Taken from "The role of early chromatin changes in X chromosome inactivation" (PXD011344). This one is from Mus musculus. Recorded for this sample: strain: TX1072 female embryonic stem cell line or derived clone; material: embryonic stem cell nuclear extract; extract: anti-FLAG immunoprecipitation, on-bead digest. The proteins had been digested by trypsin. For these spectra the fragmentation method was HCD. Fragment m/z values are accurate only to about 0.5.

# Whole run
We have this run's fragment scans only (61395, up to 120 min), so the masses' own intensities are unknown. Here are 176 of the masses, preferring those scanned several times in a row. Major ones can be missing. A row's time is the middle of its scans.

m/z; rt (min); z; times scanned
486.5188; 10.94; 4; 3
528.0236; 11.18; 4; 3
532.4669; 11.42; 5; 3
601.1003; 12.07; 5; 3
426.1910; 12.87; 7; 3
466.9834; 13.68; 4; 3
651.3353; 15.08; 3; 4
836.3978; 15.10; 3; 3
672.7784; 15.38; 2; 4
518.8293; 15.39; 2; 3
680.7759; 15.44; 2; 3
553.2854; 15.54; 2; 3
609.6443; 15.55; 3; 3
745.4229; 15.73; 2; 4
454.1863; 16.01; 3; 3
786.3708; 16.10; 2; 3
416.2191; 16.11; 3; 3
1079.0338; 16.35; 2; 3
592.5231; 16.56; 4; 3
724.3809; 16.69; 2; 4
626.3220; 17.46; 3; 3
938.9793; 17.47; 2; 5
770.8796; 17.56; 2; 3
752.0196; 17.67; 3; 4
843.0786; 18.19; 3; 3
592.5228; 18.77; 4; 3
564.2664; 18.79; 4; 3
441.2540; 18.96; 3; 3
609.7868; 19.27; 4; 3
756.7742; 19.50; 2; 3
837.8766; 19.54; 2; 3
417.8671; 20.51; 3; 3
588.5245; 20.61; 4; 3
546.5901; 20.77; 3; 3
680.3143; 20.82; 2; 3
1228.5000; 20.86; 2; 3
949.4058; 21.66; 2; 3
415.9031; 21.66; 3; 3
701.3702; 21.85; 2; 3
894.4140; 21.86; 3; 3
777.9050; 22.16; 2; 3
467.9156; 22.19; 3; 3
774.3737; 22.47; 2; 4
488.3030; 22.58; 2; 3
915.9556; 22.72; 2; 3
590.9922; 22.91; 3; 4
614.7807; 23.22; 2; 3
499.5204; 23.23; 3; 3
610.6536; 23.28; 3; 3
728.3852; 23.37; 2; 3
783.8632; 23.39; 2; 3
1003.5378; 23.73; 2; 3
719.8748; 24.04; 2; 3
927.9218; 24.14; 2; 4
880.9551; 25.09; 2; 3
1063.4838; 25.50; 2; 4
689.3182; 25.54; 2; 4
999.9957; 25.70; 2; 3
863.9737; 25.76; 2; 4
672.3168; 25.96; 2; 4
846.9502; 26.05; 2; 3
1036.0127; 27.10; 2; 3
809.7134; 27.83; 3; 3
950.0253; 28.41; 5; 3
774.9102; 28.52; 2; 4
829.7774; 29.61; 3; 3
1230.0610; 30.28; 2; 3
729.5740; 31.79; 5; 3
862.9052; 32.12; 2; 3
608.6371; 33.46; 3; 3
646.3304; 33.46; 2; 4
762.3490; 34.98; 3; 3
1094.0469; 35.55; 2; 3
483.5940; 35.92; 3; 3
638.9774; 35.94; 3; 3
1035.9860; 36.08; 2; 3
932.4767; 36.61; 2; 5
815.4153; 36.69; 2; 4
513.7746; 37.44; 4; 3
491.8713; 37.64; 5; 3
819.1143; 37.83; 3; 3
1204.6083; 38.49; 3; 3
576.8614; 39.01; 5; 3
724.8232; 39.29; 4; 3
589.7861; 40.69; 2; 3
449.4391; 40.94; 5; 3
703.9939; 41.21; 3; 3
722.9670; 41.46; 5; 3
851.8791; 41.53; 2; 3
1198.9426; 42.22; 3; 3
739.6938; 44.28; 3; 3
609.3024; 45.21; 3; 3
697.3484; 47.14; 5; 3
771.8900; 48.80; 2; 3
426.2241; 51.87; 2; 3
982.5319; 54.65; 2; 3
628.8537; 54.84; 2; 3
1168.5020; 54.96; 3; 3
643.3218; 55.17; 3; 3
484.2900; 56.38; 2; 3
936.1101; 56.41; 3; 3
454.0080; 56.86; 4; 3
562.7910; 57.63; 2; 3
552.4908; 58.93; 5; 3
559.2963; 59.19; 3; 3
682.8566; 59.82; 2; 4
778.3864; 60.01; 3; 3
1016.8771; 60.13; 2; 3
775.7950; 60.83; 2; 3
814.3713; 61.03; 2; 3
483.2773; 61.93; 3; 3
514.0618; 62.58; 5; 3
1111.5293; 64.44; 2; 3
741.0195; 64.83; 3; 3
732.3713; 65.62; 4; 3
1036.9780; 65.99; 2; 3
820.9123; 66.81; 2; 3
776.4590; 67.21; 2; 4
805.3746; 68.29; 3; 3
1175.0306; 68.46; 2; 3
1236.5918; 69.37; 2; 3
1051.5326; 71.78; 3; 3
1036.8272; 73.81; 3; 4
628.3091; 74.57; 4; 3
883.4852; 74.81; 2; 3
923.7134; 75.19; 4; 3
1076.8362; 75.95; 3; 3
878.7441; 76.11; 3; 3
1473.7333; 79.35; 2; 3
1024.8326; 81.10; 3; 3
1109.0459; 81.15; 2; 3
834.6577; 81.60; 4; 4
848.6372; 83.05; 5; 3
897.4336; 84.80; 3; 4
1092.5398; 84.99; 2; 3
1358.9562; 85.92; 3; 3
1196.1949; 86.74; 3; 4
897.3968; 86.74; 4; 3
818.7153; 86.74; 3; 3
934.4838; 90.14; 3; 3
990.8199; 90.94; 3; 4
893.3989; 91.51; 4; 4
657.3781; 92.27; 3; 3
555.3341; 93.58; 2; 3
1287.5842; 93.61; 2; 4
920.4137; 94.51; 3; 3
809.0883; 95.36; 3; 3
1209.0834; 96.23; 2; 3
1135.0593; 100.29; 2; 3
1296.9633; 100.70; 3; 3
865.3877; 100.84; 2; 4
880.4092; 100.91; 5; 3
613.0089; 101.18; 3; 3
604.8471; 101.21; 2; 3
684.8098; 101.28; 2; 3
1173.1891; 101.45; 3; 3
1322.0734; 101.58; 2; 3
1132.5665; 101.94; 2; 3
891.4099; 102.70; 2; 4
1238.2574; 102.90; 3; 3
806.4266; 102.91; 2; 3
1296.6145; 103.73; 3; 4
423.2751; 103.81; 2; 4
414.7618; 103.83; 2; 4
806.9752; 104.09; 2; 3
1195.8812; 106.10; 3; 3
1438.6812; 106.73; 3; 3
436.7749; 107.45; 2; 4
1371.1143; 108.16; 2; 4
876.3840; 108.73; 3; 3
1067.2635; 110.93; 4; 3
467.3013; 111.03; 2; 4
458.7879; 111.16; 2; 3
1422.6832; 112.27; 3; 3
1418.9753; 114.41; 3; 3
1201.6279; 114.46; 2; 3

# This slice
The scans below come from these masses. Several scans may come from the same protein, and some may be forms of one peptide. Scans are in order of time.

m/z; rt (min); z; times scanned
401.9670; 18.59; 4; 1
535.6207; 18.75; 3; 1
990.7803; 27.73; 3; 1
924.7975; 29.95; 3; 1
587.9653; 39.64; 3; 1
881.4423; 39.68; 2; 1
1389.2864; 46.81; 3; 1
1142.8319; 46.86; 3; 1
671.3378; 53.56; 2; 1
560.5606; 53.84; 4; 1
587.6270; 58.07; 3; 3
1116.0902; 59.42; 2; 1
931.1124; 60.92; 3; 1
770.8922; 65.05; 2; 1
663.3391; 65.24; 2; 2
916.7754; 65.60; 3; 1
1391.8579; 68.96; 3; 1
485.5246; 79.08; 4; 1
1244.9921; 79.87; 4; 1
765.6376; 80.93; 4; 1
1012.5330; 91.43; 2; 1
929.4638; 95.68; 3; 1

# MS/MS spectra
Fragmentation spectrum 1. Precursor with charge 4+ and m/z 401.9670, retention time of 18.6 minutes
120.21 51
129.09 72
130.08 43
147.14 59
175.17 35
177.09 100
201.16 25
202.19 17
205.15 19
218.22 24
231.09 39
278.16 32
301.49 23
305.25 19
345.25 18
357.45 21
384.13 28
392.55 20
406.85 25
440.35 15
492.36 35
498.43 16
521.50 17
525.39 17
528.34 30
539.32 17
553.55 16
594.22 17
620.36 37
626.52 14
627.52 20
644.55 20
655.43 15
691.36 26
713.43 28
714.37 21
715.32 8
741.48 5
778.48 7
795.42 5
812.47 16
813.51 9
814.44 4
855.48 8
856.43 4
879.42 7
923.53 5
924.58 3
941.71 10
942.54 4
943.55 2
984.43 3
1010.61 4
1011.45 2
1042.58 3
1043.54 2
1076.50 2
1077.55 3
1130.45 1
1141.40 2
What each peak is:
120.21 imm F
129.09 y(1)-H2O
147.14 y(1)
278.16 y(2)
357.45 y(6)++
406.85 y(7)++
528.34 y(4)
539.32 b(11)++
594.22 y(11)++
644.55 y(12)++
655.43 b(13)-H2O++
713.43 y(6)
795.42 y(7)-NH3
812.47 y(7)
813.51 y(7) iso1
923.53 y(8)-H2O
924.58 y(8)-H2O iso1
941.71 y(8)
942.54 y(8) iso1
1042.58 y(9)
1043.54 y(9) iso1
1077.55 b(11)
Match: IGFTGSTEVGKHIMK
Match confidence: very strong

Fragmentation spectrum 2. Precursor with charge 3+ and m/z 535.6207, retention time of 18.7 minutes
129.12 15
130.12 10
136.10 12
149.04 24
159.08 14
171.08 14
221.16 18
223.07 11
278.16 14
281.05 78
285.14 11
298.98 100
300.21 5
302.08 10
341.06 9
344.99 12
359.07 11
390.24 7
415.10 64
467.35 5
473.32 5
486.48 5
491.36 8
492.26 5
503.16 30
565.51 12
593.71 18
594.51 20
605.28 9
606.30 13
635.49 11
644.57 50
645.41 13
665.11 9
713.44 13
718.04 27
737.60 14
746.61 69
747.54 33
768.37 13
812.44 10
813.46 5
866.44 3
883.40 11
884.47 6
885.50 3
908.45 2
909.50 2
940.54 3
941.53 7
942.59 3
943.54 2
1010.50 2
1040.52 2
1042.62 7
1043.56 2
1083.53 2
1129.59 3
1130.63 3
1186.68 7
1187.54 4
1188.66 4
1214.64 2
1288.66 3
Same neutral mass as scan 1, at another charge and at about the same time. Recurring here: that scan's y(2), y(6), y(7), y(8), y(9) and y(12)++.
What each peak is:
129.12 y(1)-H2O
171.08 b(2)
278.16 y(2)
565.51 y(10)++
593.71 y(11)++
635.49 y(12)-H2O++
644.57 y(12)++
713.44 y(6)
718.04 y(13)++
737.60 y(14)-H2O++
746.61 y(14)++
812.44 y(7)
813.46 y(7) iso1
941.53 y(8)
942.59 y(8) iso1
1042.62 y(9)
1043.56 y(9) iso1
1129.59 y(10)
1130.63 y(10) iso1
1186.68 y(11)
1187.54 y(11) iso1
1214.64 b(12)
Match: IGFTGSTEVGKHIMK
Match confidence: very strong

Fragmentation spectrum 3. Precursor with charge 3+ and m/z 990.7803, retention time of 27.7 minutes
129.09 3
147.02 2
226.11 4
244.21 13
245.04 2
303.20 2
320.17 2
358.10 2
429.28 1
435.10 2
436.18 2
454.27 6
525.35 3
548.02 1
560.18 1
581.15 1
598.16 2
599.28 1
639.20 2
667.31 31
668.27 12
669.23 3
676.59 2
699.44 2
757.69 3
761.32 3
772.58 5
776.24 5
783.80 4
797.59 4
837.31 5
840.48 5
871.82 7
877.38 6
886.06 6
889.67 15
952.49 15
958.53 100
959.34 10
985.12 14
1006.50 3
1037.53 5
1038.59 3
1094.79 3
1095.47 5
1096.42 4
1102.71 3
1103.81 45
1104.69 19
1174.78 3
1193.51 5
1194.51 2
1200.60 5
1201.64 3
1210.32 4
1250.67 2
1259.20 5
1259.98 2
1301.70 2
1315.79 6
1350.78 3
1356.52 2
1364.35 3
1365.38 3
What each peak is:
129.09 y(1)-H2O
226.11 y(2)-H2O
244.21 y(2)
320.17 b(2)
454.27 y(4)
525.35 y(5)
598.16 b(4)
667.31 b(5)-H3PO4
668.27 b(5)-H3PO4 iso1
797.59 y(14)++
886.06 b(14)++
889.67 y(16)++
958.53 prec-H3PO4+++
985.12 prec-H2O+++
1006.50 y(18)++
1037.53 y(10)
1038.59 y(10) iso1
1095.47 b(9)-H3PO4
1096.42 b(9)-H3PO4 iso1
1103.81 y(20)++
1174.78 b(20)-H3PO4++
1193.51 b(9)
1194.51 b(9) iso1
1200.60 y(11)
1201.64 y(11) iso1
Match: YRDYS(ph)PPYAPSHQQYSSSHNAPLPK
Match confidence: very strong

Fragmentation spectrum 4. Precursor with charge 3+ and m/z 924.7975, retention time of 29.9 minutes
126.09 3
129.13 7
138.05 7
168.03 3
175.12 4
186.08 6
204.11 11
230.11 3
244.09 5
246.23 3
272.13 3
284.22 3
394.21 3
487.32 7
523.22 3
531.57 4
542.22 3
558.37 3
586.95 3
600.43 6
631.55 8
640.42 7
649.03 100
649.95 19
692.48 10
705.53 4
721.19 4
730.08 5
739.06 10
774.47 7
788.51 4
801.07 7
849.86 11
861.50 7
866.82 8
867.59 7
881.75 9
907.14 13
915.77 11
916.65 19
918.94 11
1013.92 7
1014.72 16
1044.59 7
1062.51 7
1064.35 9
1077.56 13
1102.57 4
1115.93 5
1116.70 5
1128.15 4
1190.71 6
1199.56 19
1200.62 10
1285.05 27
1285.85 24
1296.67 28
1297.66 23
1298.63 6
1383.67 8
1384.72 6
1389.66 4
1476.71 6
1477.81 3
What each peak is:
175.12 y(1)
230.11 b(2)
246.23 y(2)
600.43 y(11)++
631.55 b(14)++
649.03 y(12)++
692.48 y(13)++
739.06 b(16)++
774.47 y(7)
918.94 prec-H2O+++
1044.59 b(12)-H2O
1062.51 b(12)
1102.57 y(10)
1190.71 b(13)
1199.56 y(11)
1200.62 y(11) iso1
1296.67 y(12)
1297.66 y(12) iso1
1383.67 y(13)
1384.72 y(13) iso1
1389.66 b(15)
1476.71 b(16)
1477.81 b(16) iso1
Match: KTTSSGAAGSLTQAQSPPAQETADQLAR
Match confidence: strong

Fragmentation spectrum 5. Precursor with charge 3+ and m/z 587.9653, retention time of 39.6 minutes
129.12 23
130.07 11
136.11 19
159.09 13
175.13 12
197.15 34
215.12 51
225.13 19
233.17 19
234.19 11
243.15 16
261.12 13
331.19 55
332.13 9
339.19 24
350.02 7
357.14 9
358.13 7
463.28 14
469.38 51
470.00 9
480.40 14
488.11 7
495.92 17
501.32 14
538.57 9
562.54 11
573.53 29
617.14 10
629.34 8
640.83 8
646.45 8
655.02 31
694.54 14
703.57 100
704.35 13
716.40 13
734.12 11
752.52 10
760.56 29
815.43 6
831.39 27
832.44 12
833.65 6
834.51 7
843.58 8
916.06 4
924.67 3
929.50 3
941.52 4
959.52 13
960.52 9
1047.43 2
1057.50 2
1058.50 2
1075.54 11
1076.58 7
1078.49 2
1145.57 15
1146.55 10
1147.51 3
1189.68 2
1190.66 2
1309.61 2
What each peak is:
129.12 y(1)-H2O
136.11 imm Y
159.09 imm W
215.12 a(2)
225.13 b(2)-H2O
234.19 y(2)
243.15 b(2)
331.19 y(3)
339.19 b(3)-H2O
357.14 b(3)
469.38 y(13)+++
480.40 y(10)++
501.32 y(5)
573.53 y(11)++
655.02 y(12)++
694.54 y(13)-H2O++
703.57 y(13)++
716.40 y(8)
760.56 y(14)++
831.39 y(9)
832.44 y(9) iso1
941.52 y(10)-H2O
959.52 y(10)
960.52 y(10) iso1
1145.57 y(11)
1146.55 y(11) iso1
Match: ELNPYWKDGGTGLPSK
Match confidence: very strong

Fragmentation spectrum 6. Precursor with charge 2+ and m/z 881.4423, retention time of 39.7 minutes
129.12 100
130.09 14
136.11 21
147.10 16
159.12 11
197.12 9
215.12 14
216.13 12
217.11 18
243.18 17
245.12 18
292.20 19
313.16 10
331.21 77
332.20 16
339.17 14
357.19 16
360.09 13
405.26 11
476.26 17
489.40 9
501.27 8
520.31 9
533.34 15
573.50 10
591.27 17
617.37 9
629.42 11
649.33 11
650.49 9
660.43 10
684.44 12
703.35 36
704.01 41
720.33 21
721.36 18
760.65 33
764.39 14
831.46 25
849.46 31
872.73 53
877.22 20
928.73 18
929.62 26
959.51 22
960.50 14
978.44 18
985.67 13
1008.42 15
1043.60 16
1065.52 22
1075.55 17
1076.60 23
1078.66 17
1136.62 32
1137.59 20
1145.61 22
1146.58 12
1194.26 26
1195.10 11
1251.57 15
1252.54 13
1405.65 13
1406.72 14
Same neutral mass as scan 5, at another charge and at about the same time. Recurring here: that scan's y(3), y(5), y(9), y(10), y(11), y(11)++, y(13)++ and y(14)++.
What each peak is:
129.12 y(1)-H2O
136.11 imm Y
147.10 y(1)
159.12 imm W
215.12 a(2)
217.11 y(2)-NH3
243.18 b(2)
313.16 y(3)-H2O
331.21 y(3)
339.17 b(3)-H2O
357.19 b(3)
501.27 y(5)
573.50 y(11)++
617.37 b(5)
703.35 y(13)++
760.65 y(14)++
831.46 y(9)
872.73 prec-H2O++
959.51 y(10)
960.50 y(10) iso1
1145.61 y(11)
1146.58 y(11) iso1
1405.65 y(13)
1406.72 y(13) iso1
Match: ELNPYWKDGGTGLPSK
Match confidence: very strong

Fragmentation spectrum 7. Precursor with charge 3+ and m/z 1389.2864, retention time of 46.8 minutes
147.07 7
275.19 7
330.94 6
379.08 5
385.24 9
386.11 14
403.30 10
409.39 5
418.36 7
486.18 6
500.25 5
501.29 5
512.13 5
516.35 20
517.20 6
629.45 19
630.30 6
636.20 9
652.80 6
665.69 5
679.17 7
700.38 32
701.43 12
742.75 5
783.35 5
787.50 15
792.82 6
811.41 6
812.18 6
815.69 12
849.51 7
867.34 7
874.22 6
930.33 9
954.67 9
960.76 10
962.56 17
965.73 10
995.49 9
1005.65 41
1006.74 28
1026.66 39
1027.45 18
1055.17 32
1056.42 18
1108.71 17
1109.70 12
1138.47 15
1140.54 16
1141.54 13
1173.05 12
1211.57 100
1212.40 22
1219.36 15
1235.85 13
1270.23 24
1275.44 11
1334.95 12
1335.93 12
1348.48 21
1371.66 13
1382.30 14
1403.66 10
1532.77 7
What each peak is:
147.07 y(1)
275.19 y(2)
385.24 y(3)-H2O
403.30 y(3)
516.35 y(4)
517.20 y(4) iso1
629.45 y(5)
630.30 y(5) iso1
652.80 b(12)++
679.17 y(12)++
700.38 y(6)
811.41 y(7)-NH3
995.49 y(18)++
1026.66 y(9)
1140.54 y(10)
1141.54 y(10) iso1
1348.48 b(26)++
1382.30 y(26)++
1403.66 b(13)
Match: DQSNKQGDETNSVGEEGTATQDTSSQDSENPTQALLQQK
Match confidence: strong

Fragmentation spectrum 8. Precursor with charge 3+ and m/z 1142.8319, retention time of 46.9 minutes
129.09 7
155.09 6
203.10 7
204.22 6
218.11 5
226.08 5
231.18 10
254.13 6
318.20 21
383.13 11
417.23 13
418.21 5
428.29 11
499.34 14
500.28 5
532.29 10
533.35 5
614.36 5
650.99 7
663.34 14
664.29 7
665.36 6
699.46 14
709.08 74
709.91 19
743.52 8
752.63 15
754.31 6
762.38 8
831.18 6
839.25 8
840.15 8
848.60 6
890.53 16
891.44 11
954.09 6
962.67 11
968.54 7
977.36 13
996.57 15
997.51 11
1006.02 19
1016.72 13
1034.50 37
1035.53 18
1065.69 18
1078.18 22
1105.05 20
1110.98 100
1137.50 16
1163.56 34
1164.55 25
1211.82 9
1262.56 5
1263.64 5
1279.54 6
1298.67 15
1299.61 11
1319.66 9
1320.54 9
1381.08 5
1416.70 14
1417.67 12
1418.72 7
What each peak is:
129.09 y(1)-H2O
203.10 a(2)
231.18 b(2)
318.20 y(4) or b(3)
417.23 y(5)
418.21 y(5) iso1
532.29 y(6)
663.34 y(7)
664.29 y(7) iso1
709.08 y(16)++
752.63 y(17)++
754.31 b(7)
762.38 y(8)
848.60 b(17)++
890.53 y(10)
891.44 y(10) iso1
962.67 b(19)++
977.36 y(11)
1006.02 b(20)++
1034.50 y(12)
1035.53 y(12) iso1
1065.69 y(24)-H2O++
1163.56 y(13)
1164.55 y(13) iso1
1262.56 y(14)
1279.54 b(12)
1319.66 y(15)
1320.54 y(15) iso1
1416.70 y(16)
1417.67 y(16) iso1
Match: TESGYESSDHVSNGSASLDSPGVEGSGAVMDVGGGK
Match confidence: very strong

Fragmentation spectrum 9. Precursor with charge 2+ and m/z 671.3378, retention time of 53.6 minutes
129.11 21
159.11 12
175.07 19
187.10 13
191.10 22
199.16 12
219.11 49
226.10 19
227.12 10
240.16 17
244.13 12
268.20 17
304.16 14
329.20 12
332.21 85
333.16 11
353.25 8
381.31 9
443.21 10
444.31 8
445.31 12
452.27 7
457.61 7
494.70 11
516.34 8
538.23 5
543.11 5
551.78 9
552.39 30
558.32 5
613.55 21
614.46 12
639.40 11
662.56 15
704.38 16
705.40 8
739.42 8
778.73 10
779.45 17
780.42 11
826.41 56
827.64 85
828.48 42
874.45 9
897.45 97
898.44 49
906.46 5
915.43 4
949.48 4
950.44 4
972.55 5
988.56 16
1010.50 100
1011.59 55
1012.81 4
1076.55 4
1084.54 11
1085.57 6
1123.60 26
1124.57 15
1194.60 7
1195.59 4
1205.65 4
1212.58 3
What each peak is:
175.07 y(1)
191.10 a(2)
219.11 b(2)
304.16 a(3)
332.21 b(3)
445.31 b(4)
516.34 b(5)
538.23 y(4)
662.56 prec-H2O++
739.42 y(6)
826.41 y(7)
897.45 y(8)
898.44 y(8) iso1
1010.50 y(9)
1011.59 y(9) iso1
1123.60 y(10)
1124.57 y(10) iso1
1194.60 y(11)
1195.59 y(11) iso1
Match: M(ox)ALLASNSCFIR
Match confidence: very strong

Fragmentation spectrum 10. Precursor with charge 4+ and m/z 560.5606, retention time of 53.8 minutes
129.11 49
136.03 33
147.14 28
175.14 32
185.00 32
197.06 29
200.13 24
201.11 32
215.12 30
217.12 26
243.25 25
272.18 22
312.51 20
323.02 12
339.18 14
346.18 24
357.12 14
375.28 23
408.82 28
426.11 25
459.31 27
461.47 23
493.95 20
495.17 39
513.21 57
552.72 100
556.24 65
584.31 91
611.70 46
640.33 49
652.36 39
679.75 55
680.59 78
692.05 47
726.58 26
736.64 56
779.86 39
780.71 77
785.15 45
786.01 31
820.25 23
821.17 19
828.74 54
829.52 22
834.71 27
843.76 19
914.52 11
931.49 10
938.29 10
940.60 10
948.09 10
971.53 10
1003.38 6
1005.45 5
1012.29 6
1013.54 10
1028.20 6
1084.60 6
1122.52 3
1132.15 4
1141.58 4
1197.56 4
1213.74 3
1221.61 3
What each peak is:
129.11 a(1) or y(1)-H2O
136.03 imm Y
147.14 y(1)
185.00 b(3)++
200.13 y(2)-H2O
272.18 b(2)
346.18 y(4)
426.11 b(4)
459.31 y(5)
495.17 b(5)-H2O
513.21 b(5)
552.72 y(16)+++
556.24 prec-H2O++++
584.31 b(6)
679.75 y(13)++
736.64 y(14)++
779.86 y(15)++
785.15 b(15)++
828.74 y(16)++
834.71 b(16)++ or y(8)
914.52 y(9)-NH3
931.49 y(9)
1013.54 y(10)-NH3
Match: RDPGSAPSLGDRVPYVIIGAAK
Match confidence: very strong

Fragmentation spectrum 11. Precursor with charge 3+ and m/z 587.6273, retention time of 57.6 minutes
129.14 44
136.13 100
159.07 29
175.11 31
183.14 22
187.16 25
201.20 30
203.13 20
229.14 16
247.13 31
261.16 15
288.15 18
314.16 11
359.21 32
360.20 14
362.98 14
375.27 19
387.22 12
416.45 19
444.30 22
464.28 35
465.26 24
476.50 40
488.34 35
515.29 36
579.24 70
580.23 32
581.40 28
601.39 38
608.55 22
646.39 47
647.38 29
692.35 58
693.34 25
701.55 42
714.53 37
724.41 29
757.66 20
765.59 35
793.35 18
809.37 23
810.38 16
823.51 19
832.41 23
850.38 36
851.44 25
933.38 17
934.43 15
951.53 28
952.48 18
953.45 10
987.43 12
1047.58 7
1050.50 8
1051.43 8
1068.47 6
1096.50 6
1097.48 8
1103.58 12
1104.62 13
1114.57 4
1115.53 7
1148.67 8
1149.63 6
What each peak is:
175.11 y(1)
187.16 a(2)
646.39 b(6)
832.41 y(8) or b(8)
1097.48 y(11)-H2O
1103.58 b(11)
1115.53 y(11)
Match: VDSNETVSPSSLPSSVR
Match confidence: strong

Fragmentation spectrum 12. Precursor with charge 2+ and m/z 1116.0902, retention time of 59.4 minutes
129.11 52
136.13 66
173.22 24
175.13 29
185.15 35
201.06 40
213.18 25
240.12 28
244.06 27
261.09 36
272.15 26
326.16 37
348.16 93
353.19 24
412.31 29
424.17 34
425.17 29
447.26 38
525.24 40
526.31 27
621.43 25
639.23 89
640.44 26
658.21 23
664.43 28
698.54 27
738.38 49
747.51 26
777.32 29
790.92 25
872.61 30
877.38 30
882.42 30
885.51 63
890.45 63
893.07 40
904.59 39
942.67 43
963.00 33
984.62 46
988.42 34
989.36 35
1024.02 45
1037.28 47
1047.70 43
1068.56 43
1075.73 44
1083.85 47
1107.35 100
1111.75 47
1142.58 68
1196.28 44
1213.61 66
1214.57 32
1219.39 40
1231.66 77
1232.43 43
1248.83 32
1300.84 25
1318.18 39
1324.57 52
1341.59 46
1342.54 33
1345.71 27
What each peak is:
129.11 y(1)-H2O
136.13 imm Y
185.15 b(2)
244.06 y(2)-NH3
261.09 y(2)
348.16 b(3)
424.17 y(3)
447.26 b(4)
525.24 y(4)
621.43 a(6) or y(5)-H2O
639.23 y(5)
738.38 y(6)
747.51 b(14)++
777.32 b(7)
885.51 y(7)
890.45 b(8)
893.07 y(16)++
904.59 b(17)++
942.67 y(17)++
984.62 y(8)
1024.02 y(18)++
1107.35 prec-H2O++
1142.58 y(10)
1213.61 y(11)
1214.57 y(11) iso1
1341.59 y(12)
1342.54 y(12) iso1
Match: ALYVSDKLQAGTVFVNTYNK
Match confidence: very strong

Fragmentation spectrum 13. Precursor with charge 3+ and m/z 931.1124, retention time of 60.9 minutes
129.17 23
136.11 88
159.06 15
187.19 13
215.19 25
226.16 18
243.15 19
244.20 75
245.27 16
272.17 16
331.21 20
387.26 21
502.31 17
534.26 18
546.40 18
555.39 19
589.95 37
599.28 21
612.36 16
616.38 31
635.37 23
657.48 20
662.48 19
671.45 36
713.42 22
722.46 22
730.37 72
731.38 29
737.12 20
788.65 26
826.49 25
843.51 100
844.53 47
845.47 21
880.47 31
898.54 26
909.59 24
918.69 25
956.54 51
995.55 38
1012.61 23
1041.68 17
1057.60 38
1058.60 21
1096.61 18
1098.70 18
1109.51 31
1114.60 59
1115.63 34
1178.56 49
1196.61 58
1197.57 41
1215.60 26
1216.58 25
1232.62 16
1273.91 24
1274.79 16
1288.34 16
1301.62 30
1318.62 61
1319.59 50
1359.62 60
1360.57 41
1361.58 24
What each peak is:
129.17 y(1)-H2O
215.19 a(2)
243.15 b(2)
502.31 y(8)++
599.28 b(5) or y(5)-H2O
713.42 b(6)-NH3
730.37 b(6)
731.38 b(6) iso1
737.12 b(14)++
788.65 y(14)++
826.49 b(7)-NH3
843.51 b(7)
844.53 b(7) iso1
1096.61 y(20)++
1215.60 b(11)
1216.58 b(11) iso1
1301.62 y(11)-NH3
1318.62 y(11)
1319.59 y(11) iso1
Match: ELLDKMLADDAEAGAEDEKEVEELK isolated at M+1
Match confidence: moderate

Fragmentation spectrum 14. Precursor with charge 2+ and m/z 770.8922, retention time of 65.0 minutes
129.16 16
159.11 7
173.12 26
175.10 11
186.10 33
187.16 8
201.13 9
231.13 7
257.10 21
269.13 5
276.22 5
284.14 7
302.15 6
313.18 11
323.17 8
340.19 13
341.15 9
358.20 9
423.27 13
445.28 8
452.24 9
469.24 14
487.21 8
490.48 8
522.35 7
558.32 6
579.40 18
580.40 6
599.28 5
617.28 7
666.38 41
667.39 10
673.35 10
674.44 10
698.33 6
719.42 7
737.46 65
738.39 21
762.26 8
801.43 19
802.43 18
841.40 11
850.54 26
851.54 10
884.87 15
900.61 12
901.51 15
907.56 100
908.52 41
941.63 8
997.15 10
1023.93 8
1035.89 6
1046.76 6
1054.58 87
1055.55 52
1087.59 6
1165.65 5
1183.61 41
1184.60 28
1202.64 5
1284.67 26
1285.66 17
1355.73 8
What each peak is:
175.10 y(1)
186.10 b(2)
257.10 b(3)
276.22 y(2)
340.19 b(4)-H2O
358.20 b(4)
423.27 y(3)
445.28 y(9)-H2O++
469.24 b(5)-H2O
487.21 b(5)
522.35 y(4)
579.40 y(5)
580.40 y(5) iso1
617.28 b(6)-NH3
666.38 y(6)
667.39 y(6) iso1
673.35 b(7)-H2O
719.42 y(7)-H2O
737.46 y(7)
738.39 y(7) iso1
850.54 y(8)
851.54 y(8) iso1
907.56 y(9)
908.52 y(9) iso1
1054.58 y(10)
1055.55 y(10) iso1
1165.65 y(11)-H2O
1183.61 y(11)
1184.60 y(11) iso1
1284.67 y(12)
1285.66 y(12) iso1
1355.73 y(13)
Match: ANATEFGLASGVFTR
Match confidence: very strong

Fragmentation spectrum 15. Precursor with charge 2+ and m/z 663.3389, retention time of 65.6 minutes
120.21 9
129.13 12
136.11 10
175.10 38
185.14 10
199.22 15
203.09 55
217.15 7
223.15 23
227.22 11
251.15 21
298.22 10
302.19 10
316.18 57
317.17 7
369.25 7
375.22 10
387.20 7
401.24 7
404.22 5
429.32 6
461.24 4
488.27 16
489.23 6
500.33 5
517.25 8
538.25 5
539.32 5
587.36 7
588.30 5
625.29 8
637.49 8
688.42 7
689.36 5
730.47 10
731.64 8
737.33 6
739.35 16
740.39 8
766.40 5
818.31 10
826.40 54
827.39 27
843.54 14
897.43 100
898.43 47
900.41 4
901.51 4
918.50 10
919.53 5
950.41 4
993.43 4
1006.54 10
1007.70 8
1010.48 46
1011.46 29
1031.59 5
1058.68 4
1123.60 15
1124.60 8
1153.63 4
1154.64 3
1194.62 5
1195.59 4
Compared with scan 9, this peptide measures about 16.00 Da lighter. Recurring here: that scan's y(4), y(6), y(7), y(8), y(9), y(10) and y(11). Shifted by that mass: that scan's b(2) to 203.09, b(3) to 316.18, b(4) to 429.32, b(5) to 500.33.
What each peak is:
120.21 imm F
175.10 y(1) or a(2)
185.14 b(2)-H2O
203.09 b(2)
298.22 b(3)-H2O
316.18 b(3)
401.24 a(4)
429.32 b(4)
500.33 b(5)
538.25 y(4)
587.36 b(6)
625.29 y(5)
739.35 y(6)
740.39 y(6) iso1
826.40 y(7)
827.39 y(7) iso1
897.43 y(8)
898.43 y(8) iso1
993.43 y(9)-NH3
1010.48 y(9)
1011.46 y(9) iso1
1123.60 y(10)
1124.60 y(10) iso1
1194.62 y(11)
1195.59 y(11) iso1
Match: MALLASNSCFIR
Match confidence: very strong

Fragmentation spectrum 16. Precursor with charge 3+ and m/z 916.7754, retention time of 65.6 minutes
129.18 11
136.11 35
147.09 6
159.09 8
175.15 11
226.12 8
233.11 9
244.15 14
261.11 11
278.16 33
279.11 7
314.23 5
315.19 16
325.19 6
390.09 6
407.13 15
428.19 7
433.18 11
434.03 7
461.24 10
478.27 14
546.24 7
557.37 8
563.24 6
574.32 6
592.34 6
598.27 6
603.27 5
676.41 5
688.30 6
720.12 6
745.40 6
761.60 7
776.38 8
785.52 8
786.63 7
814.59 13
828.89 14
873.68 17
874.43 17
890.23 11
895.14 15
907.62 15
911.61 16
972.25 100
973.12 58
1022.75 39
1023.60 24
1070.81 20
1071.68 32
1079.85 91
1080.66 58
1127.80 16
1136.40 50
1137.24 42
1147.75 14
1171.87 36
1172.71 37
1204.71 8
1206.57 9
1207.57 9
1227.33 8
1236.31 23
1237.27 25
What each peak is:
136.11 imm Y
175.15 y(1)
261.11 b(2)-NH3
278.16 b(2)
314.23 y(2)-NH3
390.09 b(3)-NH3
407.13 b(3)
461.24 b(4)-NH3
478.27 b(4)
574.32 b(5)-NH3
598.27 y(5)
688.30 b(6)-NH3
776.38 y(14)-H2O++
785.52 y(14)++
972.25 y(17)++
1022.75 y(18)++
1079.85 y(19)++
1136.40 y(20)++
1171.87 y(21)++
1227.33 y(22)-H2O++
1236.31 y(22)++
Match: YNEALNTPFEMNLSEEPGNPGLRR
Match confidence: very strong

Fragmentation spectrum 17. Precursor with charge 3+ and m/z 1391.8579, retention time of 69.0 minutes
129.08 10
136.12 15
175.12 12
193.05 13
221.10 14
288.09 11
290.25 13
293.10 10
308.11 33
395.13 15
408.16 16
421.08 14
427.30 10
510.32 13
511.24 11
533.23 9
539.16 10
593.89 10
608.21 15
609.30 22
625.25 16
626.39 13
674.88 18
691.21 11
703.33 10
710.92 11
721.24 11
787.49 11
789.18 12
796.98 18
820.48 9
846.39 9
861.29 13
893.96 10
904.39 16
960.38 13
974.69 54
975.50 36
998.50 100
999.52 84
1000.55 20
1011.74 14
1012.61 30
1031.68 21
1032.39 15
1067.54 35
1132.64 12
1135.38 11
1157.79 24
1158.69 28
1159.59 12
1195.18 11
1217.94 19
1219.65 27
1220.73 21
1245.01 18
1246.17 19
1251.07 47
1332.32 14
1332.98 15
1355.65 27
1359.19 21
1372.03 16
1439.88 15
What each peak is:
129.08 y(1)-H2O
136.12 imm Y
193.05 a(2)
221.10 b(2)
308.11 b(3)
395.13 y(3)
421.08 b(4)-H2O
510.32 y(4)
608.21 y(5)-NH3
609.30 y(10)++
625.25 y(5)
674.88 y(11)++ or y(17)+++
796.98 y(13)++
846.39 b(7)
974.69 y(24)+++
1032.39 y(8)
1157.79 y(19)++
1251.07 y(21)++
1332.98 y(22)++
1355.65 b(22)++
Match: GYSMYEDYENEQYGEYEGDEEEDMGKEDYDDFTK isolated at M+1
Match confidence: strong

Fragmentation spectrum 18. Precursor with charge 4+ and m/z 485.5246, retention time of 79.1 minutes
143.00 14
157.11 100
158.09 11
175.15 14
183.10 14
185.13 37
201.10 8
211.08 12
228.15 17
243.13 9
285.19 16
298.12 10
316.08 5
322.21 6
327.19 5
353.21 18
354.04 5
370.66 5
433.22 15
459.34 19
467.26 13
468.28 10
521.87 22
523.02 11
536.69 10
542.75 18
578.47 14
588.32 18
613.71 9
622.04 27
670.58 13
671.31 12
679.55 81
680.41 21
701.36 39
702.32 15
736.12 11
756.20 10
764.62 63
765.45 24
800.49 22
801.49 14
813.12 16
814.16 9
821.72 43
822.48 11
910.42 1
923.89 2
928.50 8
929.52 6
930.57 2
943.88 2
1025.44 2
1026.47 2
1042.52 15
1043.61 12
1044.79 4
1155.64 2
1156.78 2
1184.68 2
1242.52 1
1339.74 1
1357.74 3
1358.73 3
What each peak is:
157.11 a(2) or y(1)-H2O
175.15 y(1)
185.13 b(2)
298.12 b(3)
322.21 y(2)
459.34 y(3)
521.87 y(8)++
578.47 y(9)++
588.32 y(4)
622.04 y(10)++
670.58 y(11)-H2O++
679.55 y(11)++
701.36 y(5)
702.32 y(5) iso1
736.12 y(12)++
764.62 y(13)++
800.49 y(6)
801.49 y(6) iso1
821.72 y(14)++
928.50 y(7)
929.52 y(7) iso1
1042.52 y(8)
1043.61 y(8) iso1
1155.64 y(9)
1156.78 y(9) iso1
1357.74 y(11)
1358.73 y(11) iso1
Match: AILNGIDSINKVLEHFR
Match confidence: very strong

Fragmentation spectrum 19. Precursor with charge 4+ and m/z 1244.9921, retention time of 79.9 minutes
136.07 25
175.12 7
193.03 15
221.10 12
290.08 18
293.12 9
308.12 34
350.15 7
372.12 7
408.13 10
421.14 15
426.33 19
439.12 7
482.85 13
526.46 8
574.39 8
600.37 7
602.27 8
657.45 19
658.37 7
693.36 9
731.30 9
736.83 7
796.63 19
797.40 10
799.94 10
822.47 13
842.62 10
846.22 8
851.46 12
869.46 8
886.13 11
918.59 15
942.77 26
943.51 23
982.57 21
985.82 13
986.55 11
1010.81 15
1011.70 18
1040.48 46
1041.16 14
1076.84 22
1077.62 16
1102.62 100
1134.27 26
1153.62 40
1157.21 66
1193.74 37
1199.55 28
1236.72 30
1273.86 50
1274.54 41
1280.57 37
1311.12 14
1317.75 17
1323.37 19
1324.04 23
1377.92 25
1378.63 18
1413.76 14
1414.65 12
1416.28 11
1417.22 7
What each peak is:
136.07 imm Y
175.12 y(1)
193.03 a(2)
221.10 b(2)
290.08 b(3)-H2O
308.12 b(3)
421.14 b(4)-H2O
439.12 b(4)
526.46 y(8)++
602.27 b(5)
657.45 y(10)++
693.36 y(5)
731.30 b(6)
796.63 y(12)++
822.47 y(6)
842.62 y(20)+++
846.22 b(7)
918.59 y(14)++
982.57 y(15)++
985.82 y(24)+++
1040.48 y(25)+++
1134.27 y(18)++
1199.55 y(29)+++
1280.57 y(31)+++
1323.37 y(32)+++
1377.92 y(33)+++
1413.76 y(23)++
1416.28 y(34)+++
Match: GYSMYEDYENEQYGEYEGDEEEDMGKEDYDDFTKELNQYR isolated at M+1
Match confidence: strong

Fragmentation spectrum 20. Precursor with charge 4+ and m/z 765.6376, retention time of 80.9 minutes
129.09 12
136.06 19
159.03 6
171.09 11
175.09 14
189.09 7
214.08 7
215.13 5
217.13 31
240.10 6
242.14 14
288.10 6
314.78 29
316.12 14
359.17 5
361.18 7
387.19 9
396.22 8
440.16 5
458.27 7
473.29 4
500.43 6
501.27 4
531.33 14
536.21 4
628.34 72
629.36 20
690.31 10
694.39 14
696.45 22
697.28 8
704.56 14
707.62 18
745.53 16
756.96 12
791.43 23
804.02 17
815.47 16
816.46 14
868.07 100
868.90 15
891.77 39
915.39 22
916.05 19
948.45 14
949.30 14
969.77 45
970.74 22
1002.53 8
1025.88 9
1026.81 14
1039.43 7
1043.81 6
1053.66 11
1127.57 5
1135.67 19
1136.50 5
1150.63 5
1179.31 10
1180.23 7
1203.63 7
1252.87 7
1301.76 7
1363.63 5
What each peak is:
136.06 imm Y
175.09 y(1)
189.09 a(2)
217.13 b(2)
316.12 b(3)
359.17 a(4)
387.19 b(4)
458.27 b(5)
694.39 y(5)
868.07 y(24)+++ or y(16)-H2O++
891.77 y(25)+++
915.39 y(26)+++
948.45 y(27)+++
1135.67 y(10)
1136.50 y(10) iso1
1150.63 y(21)++
1179.31 y(22)++
1252.87 y(23)++
Match: TDVAAPFGGFKQSGFGKDLGEAALNEYLR isolated at M+1
Match confidence: very strong

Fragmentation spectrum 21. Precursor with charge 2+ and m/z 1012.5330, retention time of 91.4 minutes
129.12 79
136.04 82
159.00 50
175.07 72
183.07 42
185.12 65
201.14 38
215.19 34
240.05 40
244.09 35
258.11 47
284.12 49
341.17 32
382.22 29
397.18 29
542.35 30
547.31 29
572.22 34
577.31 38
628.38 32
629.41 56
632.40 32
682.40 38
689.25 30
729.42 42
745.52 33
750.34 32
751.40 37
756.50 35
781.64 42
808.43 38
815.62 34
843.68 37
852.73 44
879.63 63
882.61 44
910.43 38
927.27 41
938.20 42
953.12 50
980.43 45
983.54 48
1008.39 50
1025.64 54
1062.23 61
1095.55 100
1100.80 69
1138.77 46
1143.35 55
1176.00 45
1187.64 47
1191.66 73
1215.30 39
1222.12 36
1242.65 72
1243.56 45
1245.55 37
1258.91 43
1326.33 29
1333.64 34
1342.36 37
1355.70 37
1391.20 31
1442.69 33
What each peak is:
136.04 imm Y
175.07 y(1)
185.12 b(2)
284.12 b(3)
382.22 y(6)-H2O++
397.18 b(4)
682.40 y(5)
910.43 y(7)
1095.55 y(9)
1242.65 y(10)
1355.70 y(11)
1442.69 y(12)
Match: IAVIGQSLFGQEVYCQLR
Match confidence: very strong

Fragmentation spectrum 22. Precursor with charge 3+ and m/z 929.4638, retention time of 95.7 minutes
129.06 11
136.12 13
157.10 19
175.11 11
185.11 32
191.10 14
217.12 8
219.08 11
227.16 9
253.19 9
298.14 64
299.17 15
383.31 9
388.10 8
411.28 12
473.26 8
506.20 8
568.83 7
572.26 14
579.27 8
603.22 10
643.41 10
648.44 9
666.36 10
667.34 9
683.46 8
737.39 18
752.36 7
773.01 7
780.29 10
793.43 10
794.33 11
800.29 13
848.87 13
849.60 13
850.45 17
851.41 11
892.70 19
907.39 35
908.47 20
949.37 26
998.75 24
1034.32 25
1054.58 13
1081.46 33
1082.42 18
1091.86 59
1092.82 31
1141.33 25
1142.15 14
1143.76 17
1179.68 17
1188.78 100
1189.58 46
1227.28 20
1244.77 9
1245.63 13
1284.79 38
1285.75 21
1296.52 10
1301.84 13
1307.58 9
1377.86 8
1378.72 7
Against scan 14, the neutral mass is about 1245.60 Da heavier. The peaks in common include scan 14's y(1), y(5), y(6), y(7), y(8), y(9) and y(10).
What each peak is:
157.10 y(1)-H2O
175.11 y(1)
191.10 a(2)
219.08 b(2)
506.20 b(5)
579.27 y(5)
666.36 y(6)
737.39 y(7)
752.36 b(15)++
793.43 b(16)-H2O++ or y(23)-H2O+++
848.87 y(16)++
850.45 y(8)
851.41 y(8) iso1
892.70 y(17)++
907.39 y(9)
908.47 y(9) iso1
949.37 y(18)++
998.75 y(19)++
1034.32 y(20)++
1054.58 y(10)
1091.86 y(21)++
1141.33 y(22)++
1227.28 y(24)++
1284.79 y(12) or y(25)++
Match: FADGDVDAVLSRANATEFGLASGVFTR
Match confidence: very strong

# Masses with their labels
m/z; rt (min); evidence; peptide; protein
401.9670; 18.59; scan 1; IGFTGSTEVGKHIMK; Aldh1l1
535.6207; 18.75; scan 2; IGFTGSTEVGKHIMK; Aldh1l1
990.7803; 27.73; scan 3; YRDYS(ph)PPYAPSHQQYSSSHNAPLPK; Zc3h4
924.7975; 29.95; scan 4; KTTSSGAAGSLTQAQSPPAQETADQLAR; Nynrin
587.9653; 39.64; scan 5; ELNPYWKDGGTGLPSK; Cwf19l2
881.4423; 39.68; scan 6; ELNPYWKDGGTGLPSK; Cwf19l2
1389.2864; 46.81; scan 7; DQSNKQGDETNSVGEEGTATQDTSSQDSENPTQALLQQK; Nynrin
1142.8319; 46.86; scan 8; TESGYESSDHVSNGSASLDSPGVEGSGAVMDVGGGK; Usp53
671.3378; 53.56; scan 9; M(ox)ALLASNSCFIR; Frg1
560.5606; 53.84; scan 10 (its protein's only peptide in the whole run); RDPGSAPSLGDRVPYVIIGAAK; Pold1 (rests on one peptide)
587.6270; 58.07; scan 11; VDSNETVSPSSLPSSVR; Usp53
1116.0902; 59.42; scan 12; ALYVSDKLQAGTVFVNTYNK; Aldh1l1
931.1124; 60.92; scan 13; ELLDKMLADDAEAGAEDEKEVEELK isolated at M+1 (uncertain); Zc3h4, if the peptide is right
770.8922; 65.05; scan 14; ANATEFGLASGVFTR; Aldh1l1
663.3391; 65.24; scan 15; MALLASNSCFIR; Frg1
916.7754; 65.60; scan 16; YNEALNTPFEMNLSEEPGNPGLRR; Nynrin
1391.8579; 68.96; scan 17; GYSMYEDYENEQYGEYEGDEEEDMGKEDYDDFTK isolated at M+1; Zc3h4
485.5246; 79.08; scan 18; AILNGIDSINKVLEHFR; Smc3
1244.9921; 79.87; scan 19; GYSMYEDYENEQYGEYEGDEEEDMGKEDYDDFTKELNQYR isolated at M+1; Zc3h4
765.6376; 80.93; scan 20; TDVAAPFGGFKQSGFGKDLGEAALNEYLR isolated at M+1; Aldh1l1
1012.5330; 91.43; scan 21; IAVIGQSLFGQEVYCQLR; Aldh1l1
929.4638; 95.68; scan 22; FADGDVDAVLSRANATEFGLASGVFTR; Aldh1l1

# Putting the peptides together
- Scans 1, 2, 12, 14, 20, 21 and 22: 6 peptides of Cytosolic 10-formyltetrahydrofolate dehydrogenase (Aldh1l1, Q8R0Y6). These scans cover residues 3-20, 646-660, 815-841 and 846-894 of its 902 residues.
- Scans 3, 17 and 19: 3 peptides of Zinc finger CCCH domain-containing protein 4 (Zc3h4, Q6ZPZ3). These scans cover residues 155-179 and 189-228 of its 1304 residues. Scan 13 may belong here too.
- Scans 4, 7 and 16: 3 peptides of Protein NYNRIN (Nynrin, Q5DTZ0). These scans cover residues 259-325 and 719-742 of its 1840 residues.
- Scans 8 and 11: 2 peptides of Ubiquitin carboxyl-terminal hydrolase 53 (Usp53, P15975). These scans cover residues 683-718 and 847-863 of its 1069 residues.